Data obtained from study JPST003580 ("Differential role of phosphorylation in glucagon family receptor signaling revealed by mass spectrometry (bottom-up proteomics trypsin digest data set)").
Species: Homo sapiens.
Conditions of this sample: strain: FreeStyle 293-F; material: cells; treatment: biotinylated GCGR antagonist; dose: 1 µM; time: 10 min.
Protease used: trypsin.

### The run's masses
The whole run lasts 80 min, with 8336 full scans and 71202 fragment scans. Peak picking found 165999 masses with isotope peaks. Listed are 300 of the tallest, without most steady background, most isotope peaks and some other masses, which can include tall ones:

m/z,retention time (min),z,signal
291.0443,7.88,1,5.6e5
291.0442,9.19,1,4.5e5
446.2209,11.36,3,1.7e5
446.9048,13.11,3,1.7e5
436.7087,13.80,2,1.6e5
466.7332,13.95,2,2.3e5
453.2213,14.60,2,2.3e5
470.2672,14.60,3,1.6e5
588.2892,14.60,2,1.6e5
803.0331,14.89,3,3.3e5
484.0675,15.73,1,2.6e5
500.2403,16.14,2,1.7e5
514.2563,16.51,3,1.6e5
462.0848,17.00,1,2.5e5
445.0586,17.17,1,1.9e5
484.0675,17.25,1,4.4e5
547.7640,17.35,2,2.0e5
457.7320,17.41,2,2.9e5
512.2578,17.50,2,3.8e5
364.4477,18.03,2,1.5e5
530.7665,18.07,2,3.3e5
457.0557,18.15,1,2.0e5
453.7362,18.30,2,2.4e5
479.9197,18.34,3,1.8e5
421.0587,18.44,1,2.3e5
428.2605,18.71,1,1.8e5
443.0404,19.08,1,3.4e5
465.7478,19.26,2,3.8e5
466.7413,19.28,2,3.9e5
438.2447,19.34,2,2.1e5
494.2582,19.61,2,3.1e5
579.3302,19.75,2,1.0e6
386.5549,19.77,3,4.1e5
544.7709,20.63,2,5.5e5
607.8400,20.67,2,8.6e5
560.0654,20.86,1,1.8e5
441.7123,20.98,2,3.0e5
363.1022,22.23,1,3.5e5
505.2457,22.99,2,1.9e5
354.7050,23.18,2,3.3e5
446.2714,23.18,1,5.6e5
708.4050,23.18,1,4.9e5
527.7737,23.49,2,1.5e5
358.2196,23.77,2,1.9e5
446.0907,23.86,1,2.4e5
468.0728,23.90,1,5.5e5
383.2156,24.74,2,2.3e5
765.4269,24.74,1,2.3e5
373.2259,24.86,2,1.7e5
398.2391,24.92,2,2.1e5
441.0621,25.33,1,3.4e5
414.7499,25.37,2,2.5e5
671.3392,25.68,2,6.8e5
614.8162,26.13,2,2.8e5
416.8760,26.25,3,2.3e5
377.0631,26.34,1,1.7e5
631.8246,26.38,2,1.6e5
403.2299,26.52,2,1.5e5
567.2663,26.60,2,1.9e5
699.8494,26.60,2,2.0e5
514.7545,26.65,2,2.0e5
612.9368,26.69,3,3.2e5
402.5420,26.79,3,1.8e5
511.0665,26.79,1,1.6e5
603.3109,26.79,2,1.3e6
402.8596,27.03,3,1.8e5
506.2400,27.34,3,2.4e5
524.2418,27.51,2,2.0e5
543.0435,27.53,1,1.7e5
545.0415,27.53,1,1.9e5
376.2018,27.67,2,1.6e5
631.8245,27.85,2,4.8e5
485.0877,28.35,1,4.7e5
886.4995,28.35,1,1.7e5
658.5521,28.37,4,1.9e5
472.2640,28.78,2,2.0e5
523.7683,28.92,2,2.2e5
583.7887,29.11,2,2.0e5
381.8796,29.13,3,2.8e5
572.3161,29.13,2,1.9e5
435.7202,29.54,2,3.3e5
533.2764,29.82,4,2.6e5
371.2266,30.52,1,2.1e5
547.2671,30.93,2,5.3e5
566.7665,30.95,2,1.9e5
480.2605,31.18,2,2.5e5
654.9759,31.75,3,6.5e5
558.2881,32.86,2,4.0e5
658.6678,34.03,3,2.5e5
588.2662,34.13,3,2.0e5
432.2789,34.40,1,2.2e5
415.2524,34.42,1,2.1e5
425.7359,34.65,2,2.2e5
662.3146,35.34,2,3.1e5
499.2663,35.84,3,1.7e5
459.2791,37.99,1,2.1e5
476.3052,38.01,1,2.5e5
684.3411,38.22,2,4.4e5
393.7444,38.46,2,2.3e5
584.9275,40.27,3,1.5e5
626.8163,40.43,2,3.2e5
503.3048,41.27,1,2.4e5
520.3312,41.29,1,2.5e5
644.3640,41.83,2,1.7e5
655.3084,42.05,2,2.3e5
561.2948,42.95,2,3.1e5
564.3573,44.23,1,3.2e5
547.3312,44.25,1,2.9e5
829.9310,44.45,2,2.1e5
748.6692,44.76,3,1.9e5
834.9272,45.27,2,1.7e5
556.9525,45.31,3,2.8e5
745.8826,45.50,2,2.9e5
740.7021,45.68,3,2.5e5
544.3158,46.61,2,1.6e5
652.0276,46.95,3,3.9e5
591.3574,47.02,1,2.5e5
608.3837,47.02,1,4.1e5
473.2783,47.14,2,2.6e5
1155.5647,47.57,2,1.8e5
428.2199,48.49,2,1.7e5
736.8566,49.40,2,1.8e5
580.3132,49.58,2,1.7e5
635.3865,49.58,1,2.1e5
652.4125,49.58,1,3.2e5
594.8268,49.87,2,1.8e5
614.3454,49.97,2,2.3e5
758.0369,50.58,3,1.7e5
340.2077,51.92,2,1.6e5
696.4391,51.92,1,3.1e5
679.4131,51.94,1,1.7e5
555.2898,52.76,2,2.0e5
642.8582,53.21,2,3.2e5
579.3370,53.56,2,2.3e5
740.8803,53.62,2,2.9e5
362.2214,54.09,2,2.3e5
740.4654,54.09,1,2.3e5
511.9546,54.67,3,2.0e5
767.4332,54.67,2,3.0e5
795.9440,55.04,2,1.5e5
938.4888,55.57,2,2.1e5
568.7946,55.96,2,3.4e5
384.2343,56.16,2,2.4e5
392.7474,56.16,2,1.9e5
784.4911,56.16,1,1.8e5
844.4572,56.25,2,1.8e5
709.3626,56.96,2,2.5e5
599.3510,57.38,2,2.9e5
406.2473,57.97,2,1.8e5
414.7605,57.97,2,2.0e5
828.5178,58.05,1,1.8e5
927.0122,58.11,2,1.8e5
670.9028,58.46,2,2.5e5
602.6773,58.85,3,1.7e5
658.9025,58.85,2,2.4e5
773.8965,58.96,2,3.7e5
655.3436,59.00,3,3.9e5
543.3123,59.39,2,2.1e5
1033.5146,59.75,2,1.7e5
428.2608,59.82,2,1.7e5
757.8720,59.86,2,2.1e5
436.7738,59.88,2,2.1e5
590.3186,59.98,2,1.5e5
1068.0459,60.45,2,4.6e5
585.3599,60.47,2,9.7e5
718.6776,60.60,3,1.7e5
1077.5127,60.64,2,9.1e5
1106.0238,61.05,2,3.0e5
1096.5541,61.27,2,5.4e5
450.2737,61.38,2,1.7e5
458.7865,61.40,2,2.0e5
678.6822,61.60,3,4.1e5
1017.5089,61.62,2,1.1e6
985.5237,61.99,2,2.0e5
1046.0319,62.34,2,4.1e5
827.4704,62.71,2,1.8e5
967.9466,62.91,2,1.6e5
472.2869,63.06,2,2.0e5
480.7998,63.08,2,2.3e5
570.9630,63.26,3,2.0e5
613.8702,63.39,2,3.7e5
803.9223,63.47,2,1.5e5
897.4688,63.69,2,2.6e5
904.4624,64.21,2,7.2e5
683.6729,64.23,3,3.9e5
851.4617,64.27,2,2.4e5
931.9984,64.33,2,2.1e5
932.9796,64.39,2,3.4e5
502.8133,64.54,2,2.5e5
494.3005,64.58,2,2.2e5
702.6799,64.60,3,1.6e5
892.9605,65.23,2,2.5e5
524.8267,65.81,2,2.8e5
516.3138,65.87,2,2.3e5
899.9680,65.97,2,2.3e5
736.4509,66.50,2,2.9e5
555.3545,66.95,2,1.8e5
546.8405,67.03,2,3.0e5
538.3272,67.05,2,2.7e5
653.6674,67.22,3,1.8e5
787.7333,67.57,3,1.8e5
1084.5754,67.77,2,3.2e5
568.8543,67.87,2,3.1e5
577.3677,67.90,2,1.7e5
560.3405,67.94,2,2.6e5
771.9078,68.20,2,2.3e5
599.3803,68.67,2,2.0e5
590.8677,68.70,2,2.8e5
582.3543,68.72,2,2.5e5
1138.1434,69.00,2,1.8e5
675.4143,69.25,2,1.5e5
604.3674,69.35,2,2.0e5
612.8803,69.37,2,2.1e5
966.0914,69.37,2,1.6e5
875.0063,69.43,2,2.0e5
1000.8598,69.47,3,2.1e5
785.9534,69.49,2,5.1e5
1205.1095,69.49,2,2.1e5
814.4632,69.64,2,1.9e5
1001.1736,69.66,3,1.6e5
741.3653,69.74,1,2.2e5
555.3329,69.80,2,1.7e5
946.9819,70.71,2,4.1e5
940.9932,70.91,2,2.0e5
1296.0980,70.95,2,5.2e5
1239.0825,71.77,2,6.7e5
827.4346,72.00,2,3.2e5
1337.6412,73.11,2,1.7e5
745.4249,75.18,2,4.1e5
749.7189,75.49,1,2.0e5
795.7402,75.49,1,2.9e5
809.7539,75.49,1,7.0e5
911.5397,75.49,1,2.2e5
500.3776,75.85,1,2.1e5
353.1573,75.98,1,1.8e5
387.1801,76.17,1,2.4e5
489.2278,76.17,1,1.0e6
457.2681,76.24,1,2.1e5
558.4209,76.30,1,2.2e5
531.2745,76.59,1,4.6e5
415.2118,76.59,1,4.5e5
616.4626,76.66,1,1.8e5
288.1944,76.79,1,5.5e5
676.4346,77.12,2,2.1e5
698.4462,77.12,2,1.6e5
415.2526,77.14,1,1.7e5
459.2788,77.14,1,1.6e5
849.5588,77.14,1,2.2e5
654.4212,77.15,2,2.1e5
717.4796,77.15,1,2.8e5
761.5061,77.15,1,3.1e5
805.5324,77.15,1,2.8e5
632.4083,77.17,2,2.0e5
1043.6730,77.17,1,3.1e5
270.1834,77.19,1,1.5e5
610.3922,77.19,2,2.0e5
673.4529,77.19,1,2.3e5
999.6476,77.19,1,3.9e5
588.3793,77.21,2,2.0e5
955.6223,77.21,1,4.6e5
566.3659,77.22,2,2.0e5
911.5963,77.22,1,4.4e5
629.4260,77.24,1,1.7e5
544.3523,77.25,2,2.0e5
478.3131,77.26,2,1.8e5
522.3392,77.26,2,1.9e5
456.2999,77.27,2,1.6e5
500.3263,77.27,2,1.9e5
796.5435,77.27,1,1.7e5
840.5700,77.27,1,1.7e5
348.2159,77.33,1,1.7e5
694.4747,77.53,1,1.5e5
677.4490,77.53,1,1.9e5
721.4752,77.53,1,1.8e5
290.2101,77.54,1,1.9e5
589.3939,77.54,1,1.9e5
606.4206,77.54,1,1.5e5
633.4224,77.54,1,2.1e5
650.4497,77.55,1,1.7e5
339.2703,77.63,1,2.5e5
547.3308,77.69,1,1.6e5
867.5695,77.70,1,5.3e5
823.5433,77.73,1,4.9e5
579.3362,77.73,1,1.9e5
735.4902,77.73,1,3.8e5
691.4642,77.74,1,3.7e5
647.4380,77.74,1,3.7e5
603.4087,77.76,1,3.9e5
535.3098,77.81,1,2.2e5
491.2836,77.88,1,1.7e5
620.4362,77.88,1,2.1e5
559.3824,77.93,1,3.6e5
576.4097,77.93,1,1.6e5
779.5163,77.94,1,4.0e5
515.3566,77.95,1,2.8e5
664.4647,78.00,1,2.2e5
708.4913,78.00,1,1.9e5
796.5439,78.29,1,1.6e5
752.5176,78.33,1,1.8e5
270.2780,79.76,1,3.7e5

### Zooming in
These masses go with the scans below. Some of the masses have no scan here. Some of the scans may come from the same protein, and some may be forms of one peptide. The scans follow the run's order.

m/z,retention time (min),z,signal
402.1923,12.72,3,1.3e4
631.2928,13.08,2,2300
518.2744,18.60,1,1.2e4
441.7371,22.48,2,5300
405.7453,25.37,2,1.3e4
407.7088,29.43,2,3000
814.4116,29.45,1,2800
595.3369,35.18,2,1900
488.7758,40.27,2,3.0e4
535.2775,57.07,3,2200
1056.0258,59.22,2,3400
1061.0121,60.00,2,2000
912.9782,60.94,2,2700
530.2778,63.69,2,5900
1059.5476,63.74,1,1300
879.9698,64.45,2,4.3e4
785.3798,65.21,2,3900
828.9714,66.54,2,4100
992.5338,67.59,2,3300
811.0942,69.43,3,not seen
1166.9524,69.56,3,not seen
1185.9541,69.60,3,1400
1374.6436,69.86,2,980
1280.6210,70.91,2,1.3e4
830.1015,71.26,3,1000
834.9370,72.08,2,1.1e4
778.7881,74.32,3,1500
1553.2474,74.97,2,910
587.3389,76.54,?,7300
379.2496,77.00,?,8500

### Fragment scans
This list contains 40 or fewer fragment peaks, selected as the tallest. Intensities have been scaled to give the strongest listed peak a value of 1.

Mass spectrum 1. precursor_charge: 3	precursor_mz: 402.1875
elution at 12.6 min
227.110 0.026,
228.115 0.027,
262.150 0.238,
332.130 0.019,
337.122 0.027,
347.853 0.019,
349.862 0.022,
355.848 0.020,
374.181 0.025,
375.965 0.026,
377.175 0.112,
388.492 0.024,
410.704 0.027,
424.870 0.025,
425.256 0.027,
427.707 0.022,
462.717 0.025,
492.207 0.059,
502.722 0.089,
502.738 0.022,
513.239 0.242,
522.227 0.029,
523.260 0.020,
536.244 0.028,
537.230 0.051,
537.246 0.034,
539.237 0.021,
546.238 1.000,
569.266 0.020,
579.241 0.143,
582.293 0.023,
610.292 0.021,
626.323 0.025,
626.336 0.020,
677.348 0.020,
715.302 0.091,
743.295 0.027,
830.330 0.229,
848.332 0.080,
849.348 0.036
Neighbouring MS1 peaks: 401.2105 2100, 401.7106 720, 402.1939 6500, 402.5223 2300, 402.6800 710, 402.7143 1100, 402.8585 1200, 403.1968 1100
What it could be:
1. ISRPGDSDDSR (0.99)
From: Heterogeneous nuclear ribonucleoprotein L (HNRNPL, P14866)
Identified fragments: 262.150: y2; 377.175: y3; 492.207: y4; 502.722: y9 2+; 537.230: y10-H2O 2+; 546.238: y10 2+; 579.241: y5; 626.323: b6; 830.330: y8-H2O; 848.332: y8

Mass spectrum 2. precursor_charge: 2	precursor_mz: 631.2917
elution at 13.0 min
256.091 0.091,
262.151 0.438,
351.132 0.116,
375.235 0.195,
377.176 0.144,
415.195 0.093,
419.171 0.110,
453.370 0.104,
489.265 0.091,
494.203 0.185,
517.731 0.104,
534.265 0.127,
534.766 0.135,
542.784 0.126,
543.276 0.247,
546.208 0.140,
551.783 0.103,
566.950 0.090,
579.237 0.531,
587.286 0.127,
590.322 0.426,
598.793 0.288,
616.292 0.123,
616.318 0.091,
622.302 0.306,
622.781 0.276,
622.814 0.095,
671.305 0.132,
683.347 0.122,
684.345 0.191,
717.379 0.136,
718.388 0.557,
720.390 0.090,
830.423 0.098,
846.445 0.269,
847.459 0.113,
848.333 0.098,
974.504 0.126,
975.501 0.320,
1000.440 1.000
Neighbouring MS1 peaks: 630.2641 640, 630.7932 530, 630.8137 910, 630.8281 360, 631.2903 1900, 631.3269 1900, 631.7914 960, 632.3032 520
What it could be:
1. [Carbamidomethyl]-ISRPGDSDDSR (0.30)
From: Heterogeneous nuclear ribonucleoprotein L (HNRNPL, P14866), if the peptide is right
Identified fragments: 262.151: y2; 377.176: y3; 494.203: y9-NH3 2+; 579.237: y5; 622.781: p-NH3 2+; 683.347: b6; 848.333: y8; 1000.440: b9

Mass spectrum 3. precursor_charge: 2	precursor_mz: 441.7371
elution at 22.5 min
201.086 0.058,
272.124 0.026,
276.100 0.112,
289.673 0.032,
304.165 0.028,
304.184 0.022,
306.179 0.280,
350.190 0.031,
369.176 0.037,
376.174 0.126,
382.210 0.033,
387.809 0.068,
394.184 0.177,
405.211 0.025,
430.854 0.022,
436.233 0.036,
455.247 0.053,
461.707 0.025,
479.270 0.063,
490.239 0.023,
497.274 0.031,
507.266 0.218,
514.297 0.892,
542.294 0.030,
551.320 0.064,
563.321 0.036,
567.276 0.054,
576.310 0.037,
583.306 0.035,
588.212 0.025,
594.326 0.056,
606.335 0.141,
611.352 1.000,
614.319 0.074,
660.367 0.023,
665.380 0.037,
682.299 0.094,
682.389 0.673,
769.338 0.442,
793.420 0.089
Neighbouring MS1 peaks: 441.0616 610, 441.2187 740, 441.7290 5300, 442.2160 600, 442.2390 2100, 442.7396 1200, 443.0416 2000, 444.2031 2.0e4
What it could be:
1. AEAPPLER (0.99)
From: Interferon-inducible double-stranded RNA-dependent protein kinase activator A (PRKRA, O75569)
Identified fragments: 201.086: b2; 272.124: b3; 304.165: y2; 306.179: y5 2+; 369.176: b4; 497.274: y4-NH3; 514.297: y4; 594.326: y5-NH3; 611.352: y5; 682.389: y6; 793.420: y7-H2O

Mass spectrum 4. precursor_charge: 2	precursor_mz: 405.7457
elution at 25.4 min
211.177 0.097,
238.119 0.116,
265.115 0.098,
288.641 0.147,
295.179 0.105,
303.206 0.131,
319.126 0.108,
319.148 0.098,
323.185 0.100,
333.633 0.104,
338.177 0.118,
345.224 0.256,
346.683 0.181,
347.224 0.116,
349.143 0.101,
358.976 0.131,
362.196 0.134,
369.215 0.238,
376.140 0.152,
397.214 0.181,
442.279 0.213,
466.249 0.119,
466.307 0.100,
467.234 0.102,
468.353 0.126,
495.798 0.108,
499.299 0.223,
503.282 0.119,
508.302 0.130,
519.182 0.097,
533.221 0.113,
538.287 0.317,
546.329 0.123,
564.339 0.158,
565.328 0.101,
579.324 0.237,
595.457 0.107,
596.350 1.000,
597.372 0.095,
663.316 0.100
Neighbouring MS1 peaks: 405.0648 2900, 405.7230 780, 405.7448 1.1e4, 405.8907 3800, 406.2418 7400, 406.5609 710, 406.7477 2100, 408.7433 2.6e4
What it could be:
1. TPLGPRVA (0.45)
2. TLPGPRVA (0.05)
From: Splicing factor 3B subunit 2 (SF3B2, Q13435), if the peptide is right
Identified fragments for the first candidate: 345.224: y3; 369.215: b4; 442.279: y4; 499.299: y5

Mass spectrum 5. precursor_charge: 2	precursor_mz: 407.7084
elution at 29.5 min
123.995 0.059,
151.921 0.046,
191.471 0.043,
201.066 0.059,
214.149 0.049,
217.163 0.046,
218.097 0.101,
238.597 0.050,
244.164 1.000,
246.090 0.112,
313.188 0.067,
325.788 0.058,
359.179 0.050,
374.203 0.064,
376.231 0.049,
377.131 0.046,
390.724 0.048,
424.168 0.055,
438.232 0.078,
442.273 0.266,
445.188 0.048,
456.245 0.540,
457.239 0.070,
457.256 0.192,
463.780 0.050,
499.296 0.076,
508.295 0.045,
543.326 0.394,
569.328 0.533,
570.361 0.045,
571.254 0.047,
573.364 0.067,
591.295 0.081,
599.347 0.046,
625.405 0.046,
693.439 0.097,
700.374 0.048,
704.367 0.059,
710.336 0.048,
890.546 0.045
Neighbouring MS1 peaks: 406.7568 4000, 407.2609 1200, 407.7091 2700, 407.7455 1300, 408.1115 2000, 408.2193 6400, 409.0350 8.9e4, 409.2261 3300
What it could be:
1. [Carbamidomethyl]-GMLPDPK (0.85)
From: ADP/ATP translocase 2 (SLC25A5, P05141) (or a close relative)
Identified fragments: 218.097: a2; 244.164: y2; 246.090: b2; 438.232: y4-H2O; 456.245: y4; 569.328: y5; 571.254: b5; 700.374: y6

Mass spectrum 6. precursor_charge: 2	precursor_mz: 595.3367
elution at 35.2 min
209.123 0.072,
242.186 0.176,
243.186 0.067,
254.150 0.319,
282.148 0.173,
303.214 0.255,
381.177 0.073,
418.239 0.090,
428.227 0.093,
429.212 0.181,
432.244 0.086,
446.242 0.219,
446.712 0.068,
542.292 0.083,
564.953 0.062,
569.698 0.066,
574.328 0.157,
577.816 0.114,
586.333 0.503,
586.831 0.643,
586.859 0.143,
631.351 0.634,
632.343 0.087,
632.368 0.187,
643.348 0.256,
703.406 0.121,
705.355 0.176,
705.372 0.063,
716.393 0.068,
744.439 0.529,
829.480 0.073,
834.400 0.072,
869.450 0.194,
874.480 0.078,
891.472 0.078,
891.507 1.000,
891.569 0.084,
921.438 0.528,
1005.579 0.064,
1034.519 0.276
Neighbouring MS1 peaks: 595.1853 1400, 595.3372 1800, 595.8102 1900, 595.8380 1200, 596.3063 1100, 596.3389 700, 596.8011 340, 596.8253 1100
What it could be: unknown

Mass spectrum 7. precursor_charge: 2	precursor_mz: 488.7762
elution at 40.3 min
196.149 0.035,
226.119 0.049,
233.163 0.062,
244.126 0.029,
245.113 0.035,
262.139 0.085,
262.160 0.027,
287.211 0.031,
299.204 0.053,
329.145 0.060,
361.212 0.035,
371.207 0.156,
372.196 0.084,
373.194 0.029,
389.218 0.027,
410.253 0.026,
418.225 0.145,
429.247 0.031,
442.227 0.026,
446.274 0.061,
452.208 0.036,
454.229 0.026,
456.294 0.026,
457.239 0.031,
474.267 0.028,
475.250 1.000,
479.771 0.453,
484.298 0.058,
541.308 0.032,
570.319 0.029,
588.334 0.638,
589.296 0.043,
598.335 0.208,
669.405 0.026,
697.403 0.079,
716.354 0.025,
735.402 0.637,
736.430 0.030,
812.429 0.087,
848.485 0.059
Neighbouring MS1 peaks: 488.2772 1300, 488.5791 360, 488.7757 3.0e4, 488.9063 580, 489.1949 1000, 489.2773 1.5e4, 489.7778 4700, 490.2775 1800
What it could be:
1. QIFLGGVDK (0.99)
From: ADP/ATP translocase 2 (SLC25A5, P05141) (or a close relative)
Identified fragments: 244.126: y2-H2O; 245.113: y2-NH3; 262.139: y2; 329.145: int GGVD; 371.207: b3-H2O; 389.218: b3; 418.225: y4; 457.239: y5-H2O; 475.250: y5; 479.771: p-H2O 2+; 541.308: b5-H2O; 570.319: y6-H2O; 588.334: y6; 598.335: b6-H2O; 697.403: b7-H2O; 735.402: y7; 812.429: b8-H2O; 848.485: y8

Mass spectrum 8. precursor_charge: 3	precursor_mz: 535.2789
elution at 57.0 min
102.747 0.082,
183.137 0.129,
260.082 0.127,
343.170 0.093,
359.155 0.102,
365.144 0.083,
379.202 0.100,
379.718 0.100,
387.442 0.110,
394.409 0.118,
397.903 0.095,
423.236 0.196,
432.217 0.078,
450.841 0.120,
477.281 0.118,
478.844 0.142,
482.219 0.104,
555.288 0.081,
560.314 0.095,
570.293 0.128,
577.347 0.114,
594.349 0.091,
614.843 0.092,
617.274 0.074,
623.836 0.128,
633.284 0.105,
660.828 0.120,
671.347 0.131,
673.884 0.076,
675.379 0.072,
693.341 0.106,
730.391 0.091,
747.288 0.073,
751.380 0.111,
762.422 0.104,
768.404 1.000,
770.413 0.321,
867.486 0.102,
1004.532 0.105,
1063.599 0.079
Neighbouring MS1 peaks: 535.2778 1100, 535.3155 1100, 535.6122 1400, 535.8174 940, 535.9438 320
What it could be:
1. [Carbamidomethyl]-SDVQIHVPTFTFR (0.85)
From: Interferon-inducible double-stranded RNA-dependent protein kinase activator A (PRKRA, O75569)
Identified fragments: 359.155: b3; 423.236: y3; 570.293: y4; 671.347: y5; 730.391: y12 2+; 751.380: y6-NH3; 768.404: y6; 867.486: y7; 1004.532: y8

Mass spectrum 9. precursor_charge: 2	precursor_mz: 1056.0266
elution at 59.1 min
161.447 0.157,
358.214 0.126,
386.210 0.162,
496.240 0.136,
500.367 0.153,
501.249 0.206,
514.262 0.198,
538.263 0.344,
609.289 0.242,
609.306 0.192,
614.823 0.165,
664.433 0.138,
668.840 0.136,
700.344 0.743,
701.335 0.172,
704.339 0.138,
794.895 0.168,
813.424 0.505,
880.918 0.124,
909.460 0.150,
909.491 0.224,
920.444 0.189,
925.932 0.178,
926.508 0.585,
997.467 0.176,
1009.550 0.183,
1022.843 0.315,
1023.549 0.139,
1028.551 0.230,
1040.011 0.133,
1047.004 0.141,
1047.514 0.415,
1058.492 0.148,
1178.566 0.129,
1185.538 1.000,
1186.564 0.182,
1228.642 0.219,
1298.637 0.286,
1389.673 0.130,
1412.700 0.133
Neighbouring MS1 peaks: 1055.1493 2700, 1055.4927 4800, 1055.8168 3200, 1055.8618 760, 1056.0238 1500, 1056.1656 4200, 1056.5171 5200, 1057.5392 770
What it could be:
1. [Carbamidomethyl]-HSSGVQTSKESLNGLTSHGK (0.25)
2. H[Carbamidomethyl]SSGVQTSKESLNGLTSHGK (0.05)
From: Retroelement silencing factor 1 (RESF1, Q9HCM1), if the peptide is right
Identified fragments for the first candidate: 813.424: y8; 926.508: y9; 1047.514: p-NH3 2+; 1298.637: b12

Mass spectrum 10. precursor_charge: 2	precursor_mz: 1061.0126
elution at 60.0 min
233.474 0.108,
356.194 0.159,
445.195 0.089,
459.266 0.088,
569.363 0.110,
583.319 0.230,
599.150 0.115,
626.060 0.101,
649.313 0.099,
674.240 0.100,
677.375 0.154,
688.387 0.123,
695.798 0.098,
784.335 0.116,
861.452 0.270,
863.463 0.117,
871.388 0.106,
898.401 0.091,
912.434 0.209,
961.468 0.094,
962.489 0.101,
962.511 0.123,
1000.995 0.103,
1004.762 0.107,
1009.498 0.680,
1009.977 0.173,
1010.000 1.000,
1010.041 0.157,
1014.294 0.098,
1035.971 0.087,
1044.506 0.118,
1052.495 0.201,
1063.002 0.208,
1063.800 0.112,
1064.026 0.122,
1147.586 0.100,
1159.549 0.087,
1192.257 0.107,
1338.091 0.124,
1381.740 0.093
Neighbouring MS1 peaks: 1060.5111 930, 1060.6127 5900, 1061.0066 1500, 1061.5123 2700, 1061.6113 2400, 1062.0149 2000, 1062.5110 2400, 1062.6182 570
What it could be:
1. [Carbamidomethyl]-LQGINC[Carbamidomethyl]GPDFTPSFANLGR (0.40)
From: Eukaryotic translation initiation factor 4 gamma 1 (EIF4G1, Q04637), if the peptide is right
Identified fragments: 356.194: b3; 459.266: y4; 583.319: b5; 677.375: y6; 861.452: y8; 962.511: y9; 1052.495: p-NH3 2+

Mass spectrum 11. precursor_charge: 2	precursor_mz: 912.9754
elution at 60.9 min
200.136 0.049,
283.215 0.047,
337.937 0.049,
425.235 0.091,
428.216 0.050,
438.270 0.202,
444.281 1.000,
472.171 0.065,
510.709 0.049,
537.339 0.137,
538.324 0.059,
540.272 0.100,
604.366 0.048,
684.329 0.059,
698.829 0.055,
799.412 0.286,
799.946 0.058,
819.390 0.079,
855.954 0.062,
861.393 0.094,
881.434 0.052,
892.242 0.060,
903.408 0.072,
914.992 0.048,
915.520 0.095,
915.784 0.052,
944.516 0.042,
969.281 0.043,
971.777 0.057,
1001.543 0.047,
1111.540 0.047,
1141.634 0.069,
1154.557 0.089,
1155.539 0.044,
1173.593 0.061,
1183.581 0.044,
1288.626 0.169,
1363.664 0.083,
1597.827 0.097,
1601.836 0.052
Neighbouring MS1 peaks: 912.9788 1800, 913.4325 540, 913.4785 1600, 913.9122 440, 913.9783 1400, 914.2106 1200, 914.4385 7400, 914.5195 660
What it could be:
1. [Carbamidomethyl]-GLPLVDDGGWNTVPISK (0.90)
From: Eukaryotic translation initiation factor 4 gamma 1 (EIF4G1, Q04637)
Identified fragments: 200.136: a2; 438.270: b4; 444.281: y4; 537.339: b5; 799.412: y15 2+; 855.954: y16 2+; 881.434: b9; 944.516: y8; 1001.543: y9; 1173.593: y11; 1288.626: y12; 1363.664: b13-H2O; 1597.827: y15

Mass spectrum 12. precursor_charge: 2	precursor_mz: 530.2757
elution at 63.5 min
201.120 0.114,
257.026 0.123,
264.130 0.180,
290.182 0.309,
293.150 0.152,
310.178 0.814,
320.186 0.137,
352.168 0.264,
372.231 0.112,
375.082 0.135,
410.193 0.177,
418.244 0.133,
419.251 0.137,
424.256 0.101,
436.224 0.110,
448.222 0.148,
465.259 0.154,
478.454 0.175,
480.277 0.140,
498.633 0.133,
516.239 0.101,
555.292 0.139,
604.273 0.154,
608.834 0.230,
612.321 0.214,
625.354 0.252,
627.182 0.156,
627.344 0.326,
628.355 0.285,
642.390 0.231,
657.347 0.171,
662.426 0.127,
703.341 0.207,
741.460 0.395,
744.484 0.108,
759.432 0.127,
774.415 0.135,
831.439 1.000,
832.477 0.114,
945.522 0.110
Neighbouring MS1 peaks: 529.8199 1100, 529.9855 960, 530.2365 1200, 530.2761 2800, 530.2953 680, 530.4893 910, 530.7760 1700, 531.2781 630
What it could be:
1. DLGFFGIYK (0.99)
From: Electrogenic aspartate/glutamate antiporter SLC25A13, mitochondrial (SLC25A13, Q9UJS0)
Identified fragments: 201.120: a2; 293.150: y2-NH3; 310.178: y2; 480.277: y4; 627.344: y5; 774.415: y6; 831.439: y7

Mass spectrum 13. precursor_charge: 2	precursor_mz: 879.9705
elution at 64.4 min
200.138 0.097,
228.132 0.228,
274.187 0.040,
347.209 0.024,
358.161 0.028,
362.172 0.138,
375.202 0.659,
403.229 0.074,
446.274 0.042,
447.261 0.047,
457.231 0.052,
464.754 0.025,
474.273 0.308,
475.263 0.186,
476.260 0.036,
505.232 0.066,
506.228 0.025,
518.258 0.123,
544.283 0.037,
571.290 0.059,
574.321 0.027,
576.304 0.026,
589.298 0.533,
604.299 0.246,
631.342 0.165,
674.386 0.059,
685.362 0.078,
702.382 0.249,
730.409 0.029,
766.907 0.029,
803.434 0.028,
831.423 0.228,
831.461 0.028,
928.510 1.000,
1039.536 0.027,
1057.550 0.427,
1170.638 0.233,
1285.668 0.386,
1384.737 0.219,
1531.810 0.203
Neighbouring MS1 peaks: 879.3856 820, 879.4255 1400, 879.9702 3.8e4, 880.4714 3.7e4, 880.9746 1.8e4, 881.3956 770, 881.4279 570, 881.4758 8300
What it could be:
1. [Carbamidomethyl]-AVFVDLEPTVIDEVR (0.70)
From: Tubulin alpha-1A chain (TUBA1A, Q71U36) (or a close relative), if the peptide is right
Identified fragments: 200.138: a2; 228.132: b2; 274.187: y2; 347.209: a3; 358.161: int DLE; 362.172: int FVD; 375.202: b3; 403.229: y3; 446.274: a4; 457.231: int VDLE; 464.754: y8 2+; 474.273: b4; 518.258: y4; 571.290: b5-H2O; 589.298: b5; 631.342: y5; 674.386: a6; 702.382: b6; 730.409: y6; 803.434: a7; 831.423: b7; 831.461: y7; 928.510: y8; 1039.536: y9-H2O; 1057.550: y9; 1170.638: y10; 1285.668: y11; 1384.737: y12; 1531.810: y13

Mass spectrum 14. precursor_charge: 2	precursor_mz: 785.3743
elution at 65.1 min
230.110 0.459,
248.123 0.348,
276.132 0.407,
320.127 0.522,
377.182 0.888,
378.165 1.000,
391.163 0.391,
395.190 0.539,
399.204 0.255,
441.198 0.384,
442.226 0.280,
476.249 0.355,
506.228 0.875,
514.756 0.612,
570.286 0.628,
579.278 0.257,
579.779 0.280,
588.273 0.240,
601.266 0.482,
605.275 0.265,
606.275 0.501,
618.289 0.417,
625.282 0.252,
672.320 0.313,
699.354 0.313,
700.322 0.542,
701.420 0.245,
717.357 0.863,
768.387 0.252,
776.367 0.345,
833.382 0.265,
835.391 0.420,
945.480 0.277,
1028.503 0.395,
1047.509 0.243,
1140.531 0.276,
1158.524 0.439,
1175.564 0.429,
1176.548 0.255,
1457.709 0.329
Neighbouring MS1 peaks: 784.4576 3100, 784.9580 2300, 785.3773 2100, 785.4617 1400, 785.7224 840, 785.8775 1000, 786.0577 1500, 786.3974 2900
What it could be:
1. FDGALNVDLTEFQT (0.99)
From: Tubulin alpha-1A chain (TUBA1A, Q71U36) (or a close relative)
Identified fragments: 230.110: y2-H2O; 248.123: y2; 320.127: b3; 377.182: y3-H2O; 378.165: y3-NH3; 391.163: b4; 395.190: y3; 506.228: y4-H2O; 601.266: b6-NH3; 618.289: b6; 625.282: y5; 699.354: b7-H2O; 700.322: b7-NH3; 717.357: b7; 776.367: p-H2O 2+; 835.391: y7-H2O; 945.480: b9; 1028.503: b10-H2O; 1158.524: b11-NH3; 1175.564: b11

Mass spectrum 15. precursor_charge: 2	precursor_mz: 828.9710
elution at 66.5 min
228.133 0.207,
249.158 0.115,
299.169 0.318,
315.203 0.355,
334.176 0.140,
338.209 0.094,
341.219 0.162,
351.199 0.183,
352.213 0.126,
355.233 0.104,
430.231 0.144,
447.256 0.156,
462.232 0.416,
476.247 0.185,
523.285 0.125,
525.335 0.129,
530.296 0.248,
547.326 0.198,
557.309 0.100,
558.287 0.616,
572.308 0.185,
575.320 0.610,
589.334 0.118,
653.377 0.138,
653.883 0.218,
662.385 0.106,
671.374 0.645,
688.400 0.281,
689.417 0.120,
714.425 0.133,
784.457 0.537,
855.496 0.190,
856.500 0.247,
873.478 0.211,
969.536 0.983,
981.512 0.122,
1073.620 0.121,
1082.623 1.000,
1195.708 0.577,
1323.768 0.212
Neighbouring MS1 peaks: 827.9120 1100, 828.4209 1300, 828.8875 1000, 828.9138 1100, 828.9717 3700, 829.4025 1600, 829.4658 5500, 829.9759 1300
What it could be:
1. YAVQLINALIQDPAK (0.99)
From: Ankyrin repeat and KH domain-containing protein 1 (ANKHD1, Q8IWZ3)
Identified fragments: 228.133: int VQ; 315.203: y3; 334.176: b3; 341.219: int VQL; 355.233: int QLI; 430.231: y4; 462.232: b4; 547.326: a5; 557.309: b5-H2O; 558.287: y5; 575.320: b5; 653.377: y12-H2O 2+; 653.883: y12-H2O 2+ M+1; 662.385: y12 2+; 671.374: y6; 688.400: b6; 784.457: y7; 855.496: y8; 873.478: b8; 969.536: y9; 1082.623: y10; 1195.708: y11; 1323.768: y12

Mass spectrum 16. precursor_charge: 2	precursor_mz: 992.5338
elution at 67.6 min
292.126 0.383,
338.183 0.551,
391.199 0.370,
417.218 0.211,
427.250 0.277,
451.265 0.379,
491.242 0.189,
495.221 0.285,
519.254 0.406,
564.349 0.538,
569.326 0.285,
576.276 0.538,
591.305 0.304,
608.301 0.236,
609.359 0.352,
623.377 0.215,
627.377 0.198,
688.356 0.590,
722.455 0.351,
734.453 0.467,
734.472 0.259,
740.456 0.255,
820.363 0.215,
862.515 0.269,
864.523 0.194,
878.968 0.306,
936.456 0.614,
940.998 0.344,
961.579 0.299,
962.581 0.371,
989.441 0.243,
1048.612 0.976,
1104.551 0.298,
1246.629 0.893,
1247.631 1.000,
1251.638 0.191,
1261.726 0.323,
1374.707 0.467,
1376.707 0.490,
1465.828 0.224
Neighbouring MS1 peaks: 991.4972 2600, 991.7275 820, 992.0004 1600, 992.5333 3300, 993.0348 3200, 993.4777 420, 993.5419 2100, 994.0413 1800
What it could be:
1. [Carbamidomethyl]-GLYQGFNVSVQGIIIYR (0.75)
From: ADP/ATP translocase 2 (SLC25A5, P05141) (or a close relative), if the peptide is right
Identified fragments: 292.126: int YQ; 338.183: y2; 391.199: b3; 451.265: y3; 519.254: b4; 564.349: y4; 576.276: b5; 734.453: y6; 820.363: b7-NH3; 862.515: y7; 878.968: y15 2+; 936.456: b8; 961.579: y8; 1048.612: y9; 1104.551: b10-H2O; 1261.726: y11; 1465.828: y13

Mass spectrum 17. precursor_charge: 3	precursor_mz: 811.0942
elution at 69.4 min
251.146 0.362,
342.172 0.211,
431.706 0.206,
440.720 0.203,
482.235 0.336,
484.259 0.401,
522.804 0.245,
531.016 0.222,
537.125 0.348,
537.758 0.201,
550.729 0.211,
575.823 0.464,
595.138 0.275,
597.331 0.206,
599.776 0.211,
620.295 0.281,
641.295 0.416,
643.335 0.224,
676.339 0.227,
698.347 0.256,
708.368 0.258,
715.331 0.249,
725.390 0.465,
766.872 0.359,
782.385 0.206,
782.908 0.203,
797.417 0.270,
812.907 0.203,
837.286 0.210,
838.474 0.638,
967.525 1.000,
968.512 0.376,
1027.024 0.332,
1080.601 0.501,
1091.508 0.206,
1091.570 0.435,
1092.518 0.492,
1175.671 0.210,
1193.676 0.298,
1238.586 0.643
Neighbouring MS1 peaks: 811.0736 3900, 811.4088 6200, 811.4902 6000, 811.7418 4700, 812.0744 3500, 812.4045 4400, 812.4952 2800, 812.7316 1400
What it could be:
1. HLTYAEFTQFLLEIQLEHAK (0.99)
From: Electrogenic aspartate/glutamate antiporter SLC25A13, mitochondrial (SLC25A13, Q9UJS0)
Identified fragments: 251.146: b2; 431.706: b7 2+; 482.235: b8 2+; 484.259: y4; 537.758: b9-NH3 2+; 597.331: y5; 676.339: b11 2+; 708.368: y6-NH3; 715.331: b6; 725.390: y6; 797.417: b13 2+; 838.474: y7; 967.525: y8; 1080.601: y9; 1091.508: b9; 1175.671: y10-H2O; 1193.676: y10; 1238.586: b10

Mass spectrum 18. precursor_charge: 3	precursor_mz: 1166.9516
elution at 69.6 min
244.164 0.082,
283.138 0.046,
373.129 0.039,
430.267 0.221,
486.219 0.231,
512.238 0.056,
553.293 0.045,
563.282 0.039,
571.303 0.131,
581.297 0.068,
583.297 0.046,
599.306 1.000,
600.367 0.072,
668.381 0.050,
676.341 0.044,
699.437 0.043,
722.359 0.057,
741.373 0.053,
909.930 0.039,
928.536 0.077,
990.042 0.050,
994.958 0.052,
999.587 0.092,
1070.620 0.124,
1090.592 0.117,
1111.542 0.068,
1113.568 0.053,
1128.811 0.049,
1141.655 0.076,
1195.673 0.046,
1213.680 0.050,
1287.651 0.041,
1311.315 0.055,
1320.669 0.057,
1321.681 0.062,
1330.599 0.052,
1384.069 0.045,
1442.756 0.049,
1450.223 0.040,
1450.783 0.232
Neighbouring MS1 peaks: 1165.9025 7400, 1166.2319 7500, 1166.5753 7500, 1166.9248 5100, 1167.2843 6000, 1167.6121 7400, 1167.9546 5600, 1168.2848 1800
What it could be:
1. GGEELLPPESTPIPANLSQNLEAAAATQVAVSVPK (0.90)
From: Eukaryotic translation initiation factor 4 gamma 1 (EIF4G1, Q04637)
Identified fragments: 244.164: y2; 283.138: int PAN; 373.129: b4; 430.267: y4; 486.219: b5; 512.238: int PPEST; 581.297: b6-H2O; 599.306: b6; 600.367: y6; 699.437: y7; 928.536: y9; 999.587: y10; 1070.620: y11; 1141.655: y12; 1195.673: y13-NH3; 1320.669: b13; 1321.681: b13 M+1; 1450.783: y29 2+

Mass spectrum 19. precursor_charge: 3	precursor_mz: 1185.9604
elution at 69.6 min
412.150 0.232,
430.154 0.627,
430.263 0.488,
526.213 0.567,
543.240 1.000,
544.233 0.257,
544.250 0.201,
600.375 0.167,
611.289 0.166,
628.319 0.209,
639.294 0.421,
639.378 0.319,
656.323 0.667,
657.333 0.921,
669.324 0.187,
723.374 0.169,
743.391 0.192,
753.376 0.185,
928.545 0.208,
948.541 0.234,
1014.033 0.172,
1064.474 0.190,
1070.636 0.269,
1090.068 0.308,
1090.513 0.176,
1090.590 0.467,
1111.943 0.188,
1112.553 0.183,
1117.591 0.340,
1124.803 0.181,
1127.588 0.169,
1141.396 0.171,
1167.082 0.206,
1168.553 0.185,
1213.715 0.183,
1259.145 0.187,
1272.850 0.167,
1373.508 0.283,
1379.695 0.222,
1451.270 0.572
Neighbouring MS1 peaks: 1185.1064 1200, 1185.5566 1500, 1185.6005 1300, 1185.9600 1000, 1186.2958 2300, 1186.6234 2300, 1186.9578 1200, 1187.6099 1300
What it could be:
1. [Carbamidomethyl]-GGEELLPPESTPIPANLSQNLEAAAATQVAVSVPK (0.40)
From: Eukaryotic translation initiation factor 4 gamma 1 (EIF4G1, Q04637), if the peptide is right
Identified fragments: 412.150: b4-H2O; 430.154: b4; 430.263: y4; 543.240: b5; 600.375: y6; 656.323: b6; 753.376: b7; 928.545: y9; 1070.636: y11; 1090.068: y22 2+

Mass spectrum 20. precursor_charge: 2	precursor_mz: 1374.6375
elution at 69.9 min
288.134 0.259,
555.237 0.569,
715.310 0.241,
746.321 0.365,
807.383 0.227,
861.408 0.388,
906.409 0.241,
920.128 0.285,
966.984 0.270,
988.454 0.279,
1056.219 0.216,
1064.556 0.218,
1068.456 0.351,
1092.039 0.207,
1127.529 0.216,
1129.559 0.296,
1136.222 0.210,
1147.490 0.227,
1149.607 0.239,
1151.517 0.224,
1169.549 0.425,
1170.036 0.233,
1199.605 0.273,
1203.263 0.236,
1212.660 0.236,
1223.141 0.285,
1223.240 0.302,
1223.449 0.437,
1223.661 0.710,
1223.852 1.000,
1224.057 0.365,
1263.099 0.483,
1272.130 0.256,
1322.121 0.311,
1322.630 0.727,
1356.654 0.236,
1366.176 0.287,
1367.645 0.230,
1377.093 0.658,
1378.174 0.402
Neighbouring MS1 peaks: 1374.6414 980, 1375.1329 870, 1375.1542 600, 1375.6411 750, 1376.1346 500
What it could be:
1. LADQC[Carbamidomethyl]TGLQGFLVFHSFGGGTGSGFTS (0.50)
From: Tubulin alpha-1A chain (TUBA1A, Q71U36) (or a close relative), if the peptide is right
Identified fragments: 555.237: y6; 746.321: b7; 1169.549: b23 2+; 1263.099: b25-NH3 2+; 1322.121: b26 2+; 1322.630: b26 2+ M+1

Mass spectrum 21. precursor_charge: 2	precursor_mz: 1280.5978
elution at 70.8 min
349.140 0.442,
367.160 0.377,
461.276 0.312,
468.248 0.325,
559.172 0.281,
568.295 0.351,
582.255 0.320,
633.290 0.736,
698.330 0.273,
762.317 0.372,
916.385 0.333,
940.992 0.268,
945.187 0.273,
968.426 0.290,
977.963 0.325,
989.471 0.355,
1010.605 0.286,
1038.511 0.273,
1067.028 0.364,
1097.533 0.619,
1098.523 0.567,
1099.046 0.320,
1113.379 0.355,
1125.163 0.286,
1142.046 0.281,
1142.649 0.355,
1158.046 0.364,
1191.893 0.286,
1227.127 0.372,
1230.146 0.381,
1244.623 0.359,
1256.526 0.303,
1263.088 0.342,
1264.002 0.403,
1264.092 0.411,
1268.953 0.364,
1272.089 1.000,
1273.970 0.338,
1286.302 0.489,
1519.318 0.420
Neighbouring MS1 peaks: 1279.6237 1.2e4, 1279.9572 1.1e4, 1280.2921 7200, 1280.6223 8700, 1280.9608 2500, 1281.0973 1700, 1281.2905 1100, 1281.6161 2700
What it could be:
1. LADQC[Carbamidomethyl]TGLQGFLVFHSFGGGTGSGF (0.30)
From: Tubulin alpha-1A chain (TUBA1A, Q71U36) (or a close relative), if the peptide is right
Identified fragments: 367.160: y4; 582.255: y7; 977.963: y20-H2O 2+; 1097.533: b21 2+; 1272.089: p-NH3 2+

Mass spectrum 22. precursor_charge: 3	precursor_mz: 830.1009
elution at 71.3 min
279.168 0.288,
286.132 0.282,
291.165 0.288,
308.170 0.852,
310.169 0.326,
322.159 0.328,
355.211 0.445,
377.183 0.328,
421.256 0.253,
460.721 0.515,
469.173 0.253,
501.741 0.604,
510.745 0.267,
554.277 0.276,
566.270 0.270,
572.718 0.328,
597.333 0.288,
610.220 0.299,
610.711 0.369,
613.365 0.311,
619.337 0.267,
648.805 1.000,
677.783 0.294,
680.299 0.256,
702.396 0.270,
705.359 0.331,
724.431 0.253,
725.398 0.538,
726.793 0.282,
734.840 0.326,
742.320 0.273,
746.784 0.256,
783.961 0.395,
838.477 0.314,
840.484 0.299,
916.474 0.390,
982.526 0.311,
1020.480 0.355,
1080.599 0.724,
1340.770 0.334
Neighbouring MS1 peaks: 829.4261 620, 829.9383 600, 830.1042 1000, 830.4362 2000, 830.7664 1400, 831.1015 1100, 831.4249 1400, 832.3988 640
What it could be:
1. [Carbamidomethyl]-HLTYAEFTQFLLEIQLEHAK (0.20)
2. H[Carbamidomethyl]LTYAEFTQFLLEIQLEHAK (0.15)
From: Electrogenic aspartate/glutamate antiporter SLC25A13, mitochondrial (SLC25A13, Q9UJS0), if the peptide is right
Identified fragments for the first candidate: 308.170: b2; 322.159: b5 2+; 355.211: y3; 377.183: int FTQ; 501.741: b8-H2O 2+; 510.745: b8 2+; 554.277: b4-H2O; 566.270: b9-NH3 2+; 597.333: y5; 725.398: y6; 838.477: y7; 1020.480: b8; 1080.599: y9; 1340.770: y11

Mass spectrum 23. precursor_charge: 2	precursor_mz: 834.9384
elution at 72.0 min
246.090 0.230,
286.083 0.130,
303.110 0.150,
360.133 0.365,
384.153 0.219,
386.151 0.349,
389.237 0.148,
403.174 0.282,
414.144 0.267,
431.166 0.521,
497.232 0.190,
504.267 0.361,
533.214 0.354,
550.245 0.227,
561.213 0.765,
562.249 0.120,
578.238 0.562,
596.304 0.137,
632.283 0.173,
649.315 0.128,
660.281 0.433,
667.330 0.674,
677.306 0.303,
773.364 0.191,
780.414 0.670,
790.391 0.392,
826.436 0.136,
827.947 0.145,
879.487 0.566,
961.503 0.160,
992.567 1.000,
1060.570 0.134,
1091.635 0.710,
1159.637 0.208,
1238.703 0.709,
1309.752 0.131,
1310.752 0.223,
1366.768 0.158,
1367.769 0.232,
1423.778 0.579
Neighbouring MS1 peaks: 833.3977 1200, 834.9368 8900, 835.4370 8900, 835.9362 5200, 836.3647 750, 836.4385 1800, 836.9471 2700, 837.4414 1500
What it could be:
1. [Carbamidomethyl]-GMGGAFVLVLYDEIK (0.60)
2. GM[Carbamidomethyl]GGAFVLVLYDEIK (0.05)
3. GM[Carbamidomethyl]GGAFVLVLYDELK (0.05)
From: ADP/ATP translocase 2 (SLC25A5, P05141) (or a close relative), if the peptide is right
Identified fragments for the first candidate: 246.090: b2; 303.110: b3; 360.133: b4; 389.237: y3; 403.174: a5; 431.166: b5; 504.267: y4; 550.245: a6; 578.238: b6; 649.315: y5-H2O; 667.330: y5; 677.306: b7; 780.414: y6; 790.391: b8; 879.487: y7; 992.567: y8; 1091.635: y9; 1238.703: y10; 1309.752: y11; 1366.768: y12; 1367.769: y12 M+1; 1423.778: y13

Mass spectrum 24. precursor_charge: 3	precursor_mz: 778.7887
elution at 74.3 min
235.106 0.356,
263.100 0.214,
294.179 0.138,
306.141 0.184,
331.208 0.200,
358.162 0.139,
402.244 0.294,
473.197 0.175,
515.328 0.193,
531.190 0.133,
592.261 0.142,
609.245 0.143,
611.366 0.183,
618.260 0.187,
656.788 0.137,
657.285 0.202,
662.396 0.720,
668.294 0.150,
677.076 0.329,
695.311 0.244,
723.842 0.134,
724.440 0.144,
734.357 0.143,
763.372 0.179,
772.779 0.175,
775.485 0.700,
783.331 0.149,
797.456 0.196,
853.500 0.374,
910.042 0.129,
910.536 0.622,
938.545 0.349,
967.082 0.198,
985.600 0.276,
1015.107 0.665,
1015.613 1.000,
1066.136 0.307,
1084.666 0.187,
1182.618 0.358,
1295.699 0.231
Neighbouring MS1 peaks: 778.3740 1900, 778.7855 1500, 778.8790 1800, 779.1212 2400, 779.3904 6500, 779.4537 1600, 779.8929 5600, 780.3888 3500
What it could be:
1. GFTPLILAATAGHVGVVEILLDK (0.90)
From: Ankyrin repeat and KH domain-containing protein 1 (ANKHD1, Q8IWZ3)
Identified fragments: 611.366: y11 2+; 677.076: y20 3+; 724.440: b7-H2O; 772.779: p-H2O 3+; 853.500: y17 2+; 910.042: y18 2+; 985.600: y9; 1015.107: y20 2+; 1015.613: y20 2+ M+1; 1084.666: y10
Probable co-eluting peptide: DFLDEYIFLAVGR/2 at m/z 779.40, with 331.208: y3; 402.244: y4; 515.328: y5; 662.396: y6; 775.485: y7; 938.545: y8; 1182.618: y10; 1295.699: y11

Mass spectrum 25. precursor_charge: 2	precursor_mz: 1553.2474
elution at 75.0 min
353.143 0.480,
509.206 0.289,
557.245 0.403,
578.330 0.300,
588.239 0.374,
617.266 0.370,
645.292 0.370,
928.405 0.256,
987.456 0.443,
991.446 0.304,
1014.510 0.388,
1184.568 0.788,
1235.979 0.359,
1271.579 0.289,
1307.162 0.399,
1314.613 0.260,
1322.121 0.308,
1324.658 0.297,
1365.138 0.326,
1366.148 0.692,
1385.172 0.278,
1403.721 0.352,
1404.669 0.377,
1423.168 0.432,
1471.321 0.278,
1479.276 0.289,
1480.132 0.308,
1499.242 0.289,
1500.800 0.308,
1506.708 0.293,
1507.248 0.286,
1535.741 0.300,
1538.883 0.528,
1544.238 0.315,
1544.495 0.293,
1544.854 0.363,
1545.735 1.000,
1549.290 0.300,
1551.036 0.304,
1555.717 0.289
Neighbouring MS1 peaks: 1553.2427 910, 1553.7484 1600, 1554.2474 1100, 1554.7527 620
What it could be:
1. LADQC[Carbamidomethyl]TGLQGFLVFHSFGGGTGSGFTSLLM (0.60)
From: Tubulin alpha-1A chain (TUBA1A, Q71U36) (or a close relative), if the peptide is right
Identified fragments: 588.239: b5; 987.456: b9; 1184.568: y13; 1271.579: b25 2+; 1322.121: b26 2+; 1403.721: b13; 1544.238: p-H2O 2+; 1555.717: y16

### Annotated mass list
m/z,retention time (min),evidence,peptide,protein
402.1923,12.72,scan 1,ISRPGDSDDSR,HNRNPL
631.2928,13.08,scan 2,[Carbamidomethyl]-ISRPGDSDDSR (only a guess),"HNRNPL, if the peptide is right"
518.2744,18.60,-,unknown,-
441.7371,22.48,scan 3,AEAPPLER,PRKRA
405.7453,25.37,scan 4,TPLGPRVA (only a guess),"SF3B2, if the peptide is right"
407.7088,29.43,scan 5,[Carbamidomethyl]-GMLPDPK,SLC25A5 (or a close relative)
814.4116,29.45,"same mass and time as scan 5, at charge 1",[Carbamidomethyl]-GMLPDPK,SLC25A5 (or a close relative)
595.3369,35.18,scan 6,unknown,-
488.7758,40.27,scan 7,QIFLGGVDK,SLC25A5 (or a close relative)
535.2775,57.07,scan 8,[Carbamidomethyl]-SDVQIHVPTFTFR,PRKRA
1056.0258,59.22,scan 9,[Carbamidomethyl]-HSSGVQTSKESLNGLTSHGK (only a guess),"RESF1, if the peptide is right"
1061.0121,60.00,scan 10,[Carbamidomethyl]-LQGINC[Carbamidomethyl]GPDFTPSFANLGR (only a guess),"EIF4G1, if the peptide is right"
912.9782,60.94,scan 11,[Carbamidomethyl]-GLPLVDDGGWNTVPISK,EIF4G1
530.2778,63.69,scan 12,DLGFFGIYK,SLC25A13
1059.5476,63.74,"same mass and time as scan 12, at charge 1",DLGFFGIYK,SLC25A13
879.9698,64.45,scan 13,[Carbamidomethyl]-AVFVDLEPTVIDEVR (uncertain),"TUBA1A (or a close relative), if the peptide is right"
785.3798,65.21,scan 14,FDGALNVDLTEFQT,TUBA1A (or a close relative)
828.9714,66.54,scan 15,YAVQLINALIQDPAK,ANKHD1
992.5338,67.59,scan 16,[Carbamidomethyl]-GLYQGFNVSVQGIIIYR (uncertain),"SLC25A5 (or a close relative), if the peptide is right"
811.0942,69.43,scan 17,HLTYAEFTQFLLEIQLEHAK,SLC25A13
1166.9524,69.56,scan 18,GGEELLPPESTPIPANLSQNLEAAAATQVAVSVPK,EIF4G1
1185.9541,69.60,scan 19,[Carbamidomethyl]-GGEELLPPESTPIPANLSQNLEAAAATQVAVSVPK (only a guess),"EIF4G1, if the peptide is right"
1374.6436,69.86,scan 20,LADQC[Carbamidomethyl]TGLQGFLVFHSFGGGTGSGFTS (uncertain),"TUBA1A (or a close relative), if the peptide is right"
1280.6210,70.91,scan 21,LADQC[Carbamidomethyl]TGLQGFLVFHSFGGGTGSGF (only a guess),"TUBA1A (or a close relative), if the peptide is right"
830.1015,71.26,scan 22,[Carbamidomethyl]-HLTYAEFTQFLLEIQLEHAK (only a guess),"SLC25A13, if the peptide is right"
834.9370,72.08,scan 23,[Carbamidomethyl]-GMGGAFVLVLYDEIK (uncertain),"SLC25A5 (or a close relative), if the peptide is right"
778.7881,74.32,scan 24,GFTPLILAATAGHVGVVEILLDK,ANKHD1
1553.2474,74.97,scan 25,LADQC[Carbamidomethyl]TGLQGFLVFHSFGGGTGSGFTSLLM (uncertain),"TUBA1A (or a close relative), if the peptide is right"
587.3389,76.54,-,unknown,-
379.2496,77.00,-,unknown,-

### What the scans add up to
- Scans 3 and 8: 2 peptides of Interferon-inducible double-stranded RNA-dependent protein kinase activator A (PRKRA, O75569). These scans cover residues 8-15 and 57-69 of its 313 residues.
- Scans 5 and 7: 2 peptides of ADP/ATP translocase 2 (SLC25A5, P05141). These scans cover residues 97-105 and 200-206 of its 298 residues. Each could also come from a close relative. Scans 16 and 23 may belong here too.
- Scans 11 and 18: 2 peptides of Eukaryotic translation initiation factor 4 gamma 1 (EIF4G1, Q04637). These scans cover residues 479-513 and 1043-1059 of its 1599 residues. Scans 10 and 19 may belong here too.
- Scans 12 and 17: 2 peptides of Electrogenic aspartate/glutamate antiporter SLC25A13, mitochondrial (SLC25A13, Q9UJS0). These scans cover residues 145-164 and 476-484 of its 675 residues. Scan 22 may belong here too.
- Scans 15 and 24: 2 peptides of Ankyrin repeat and KH domain-containing protein 1 (ANKHD1, Q8IWZ3). These scans cover residues 1088-1110 and 1754-1768 of its 2542 residues.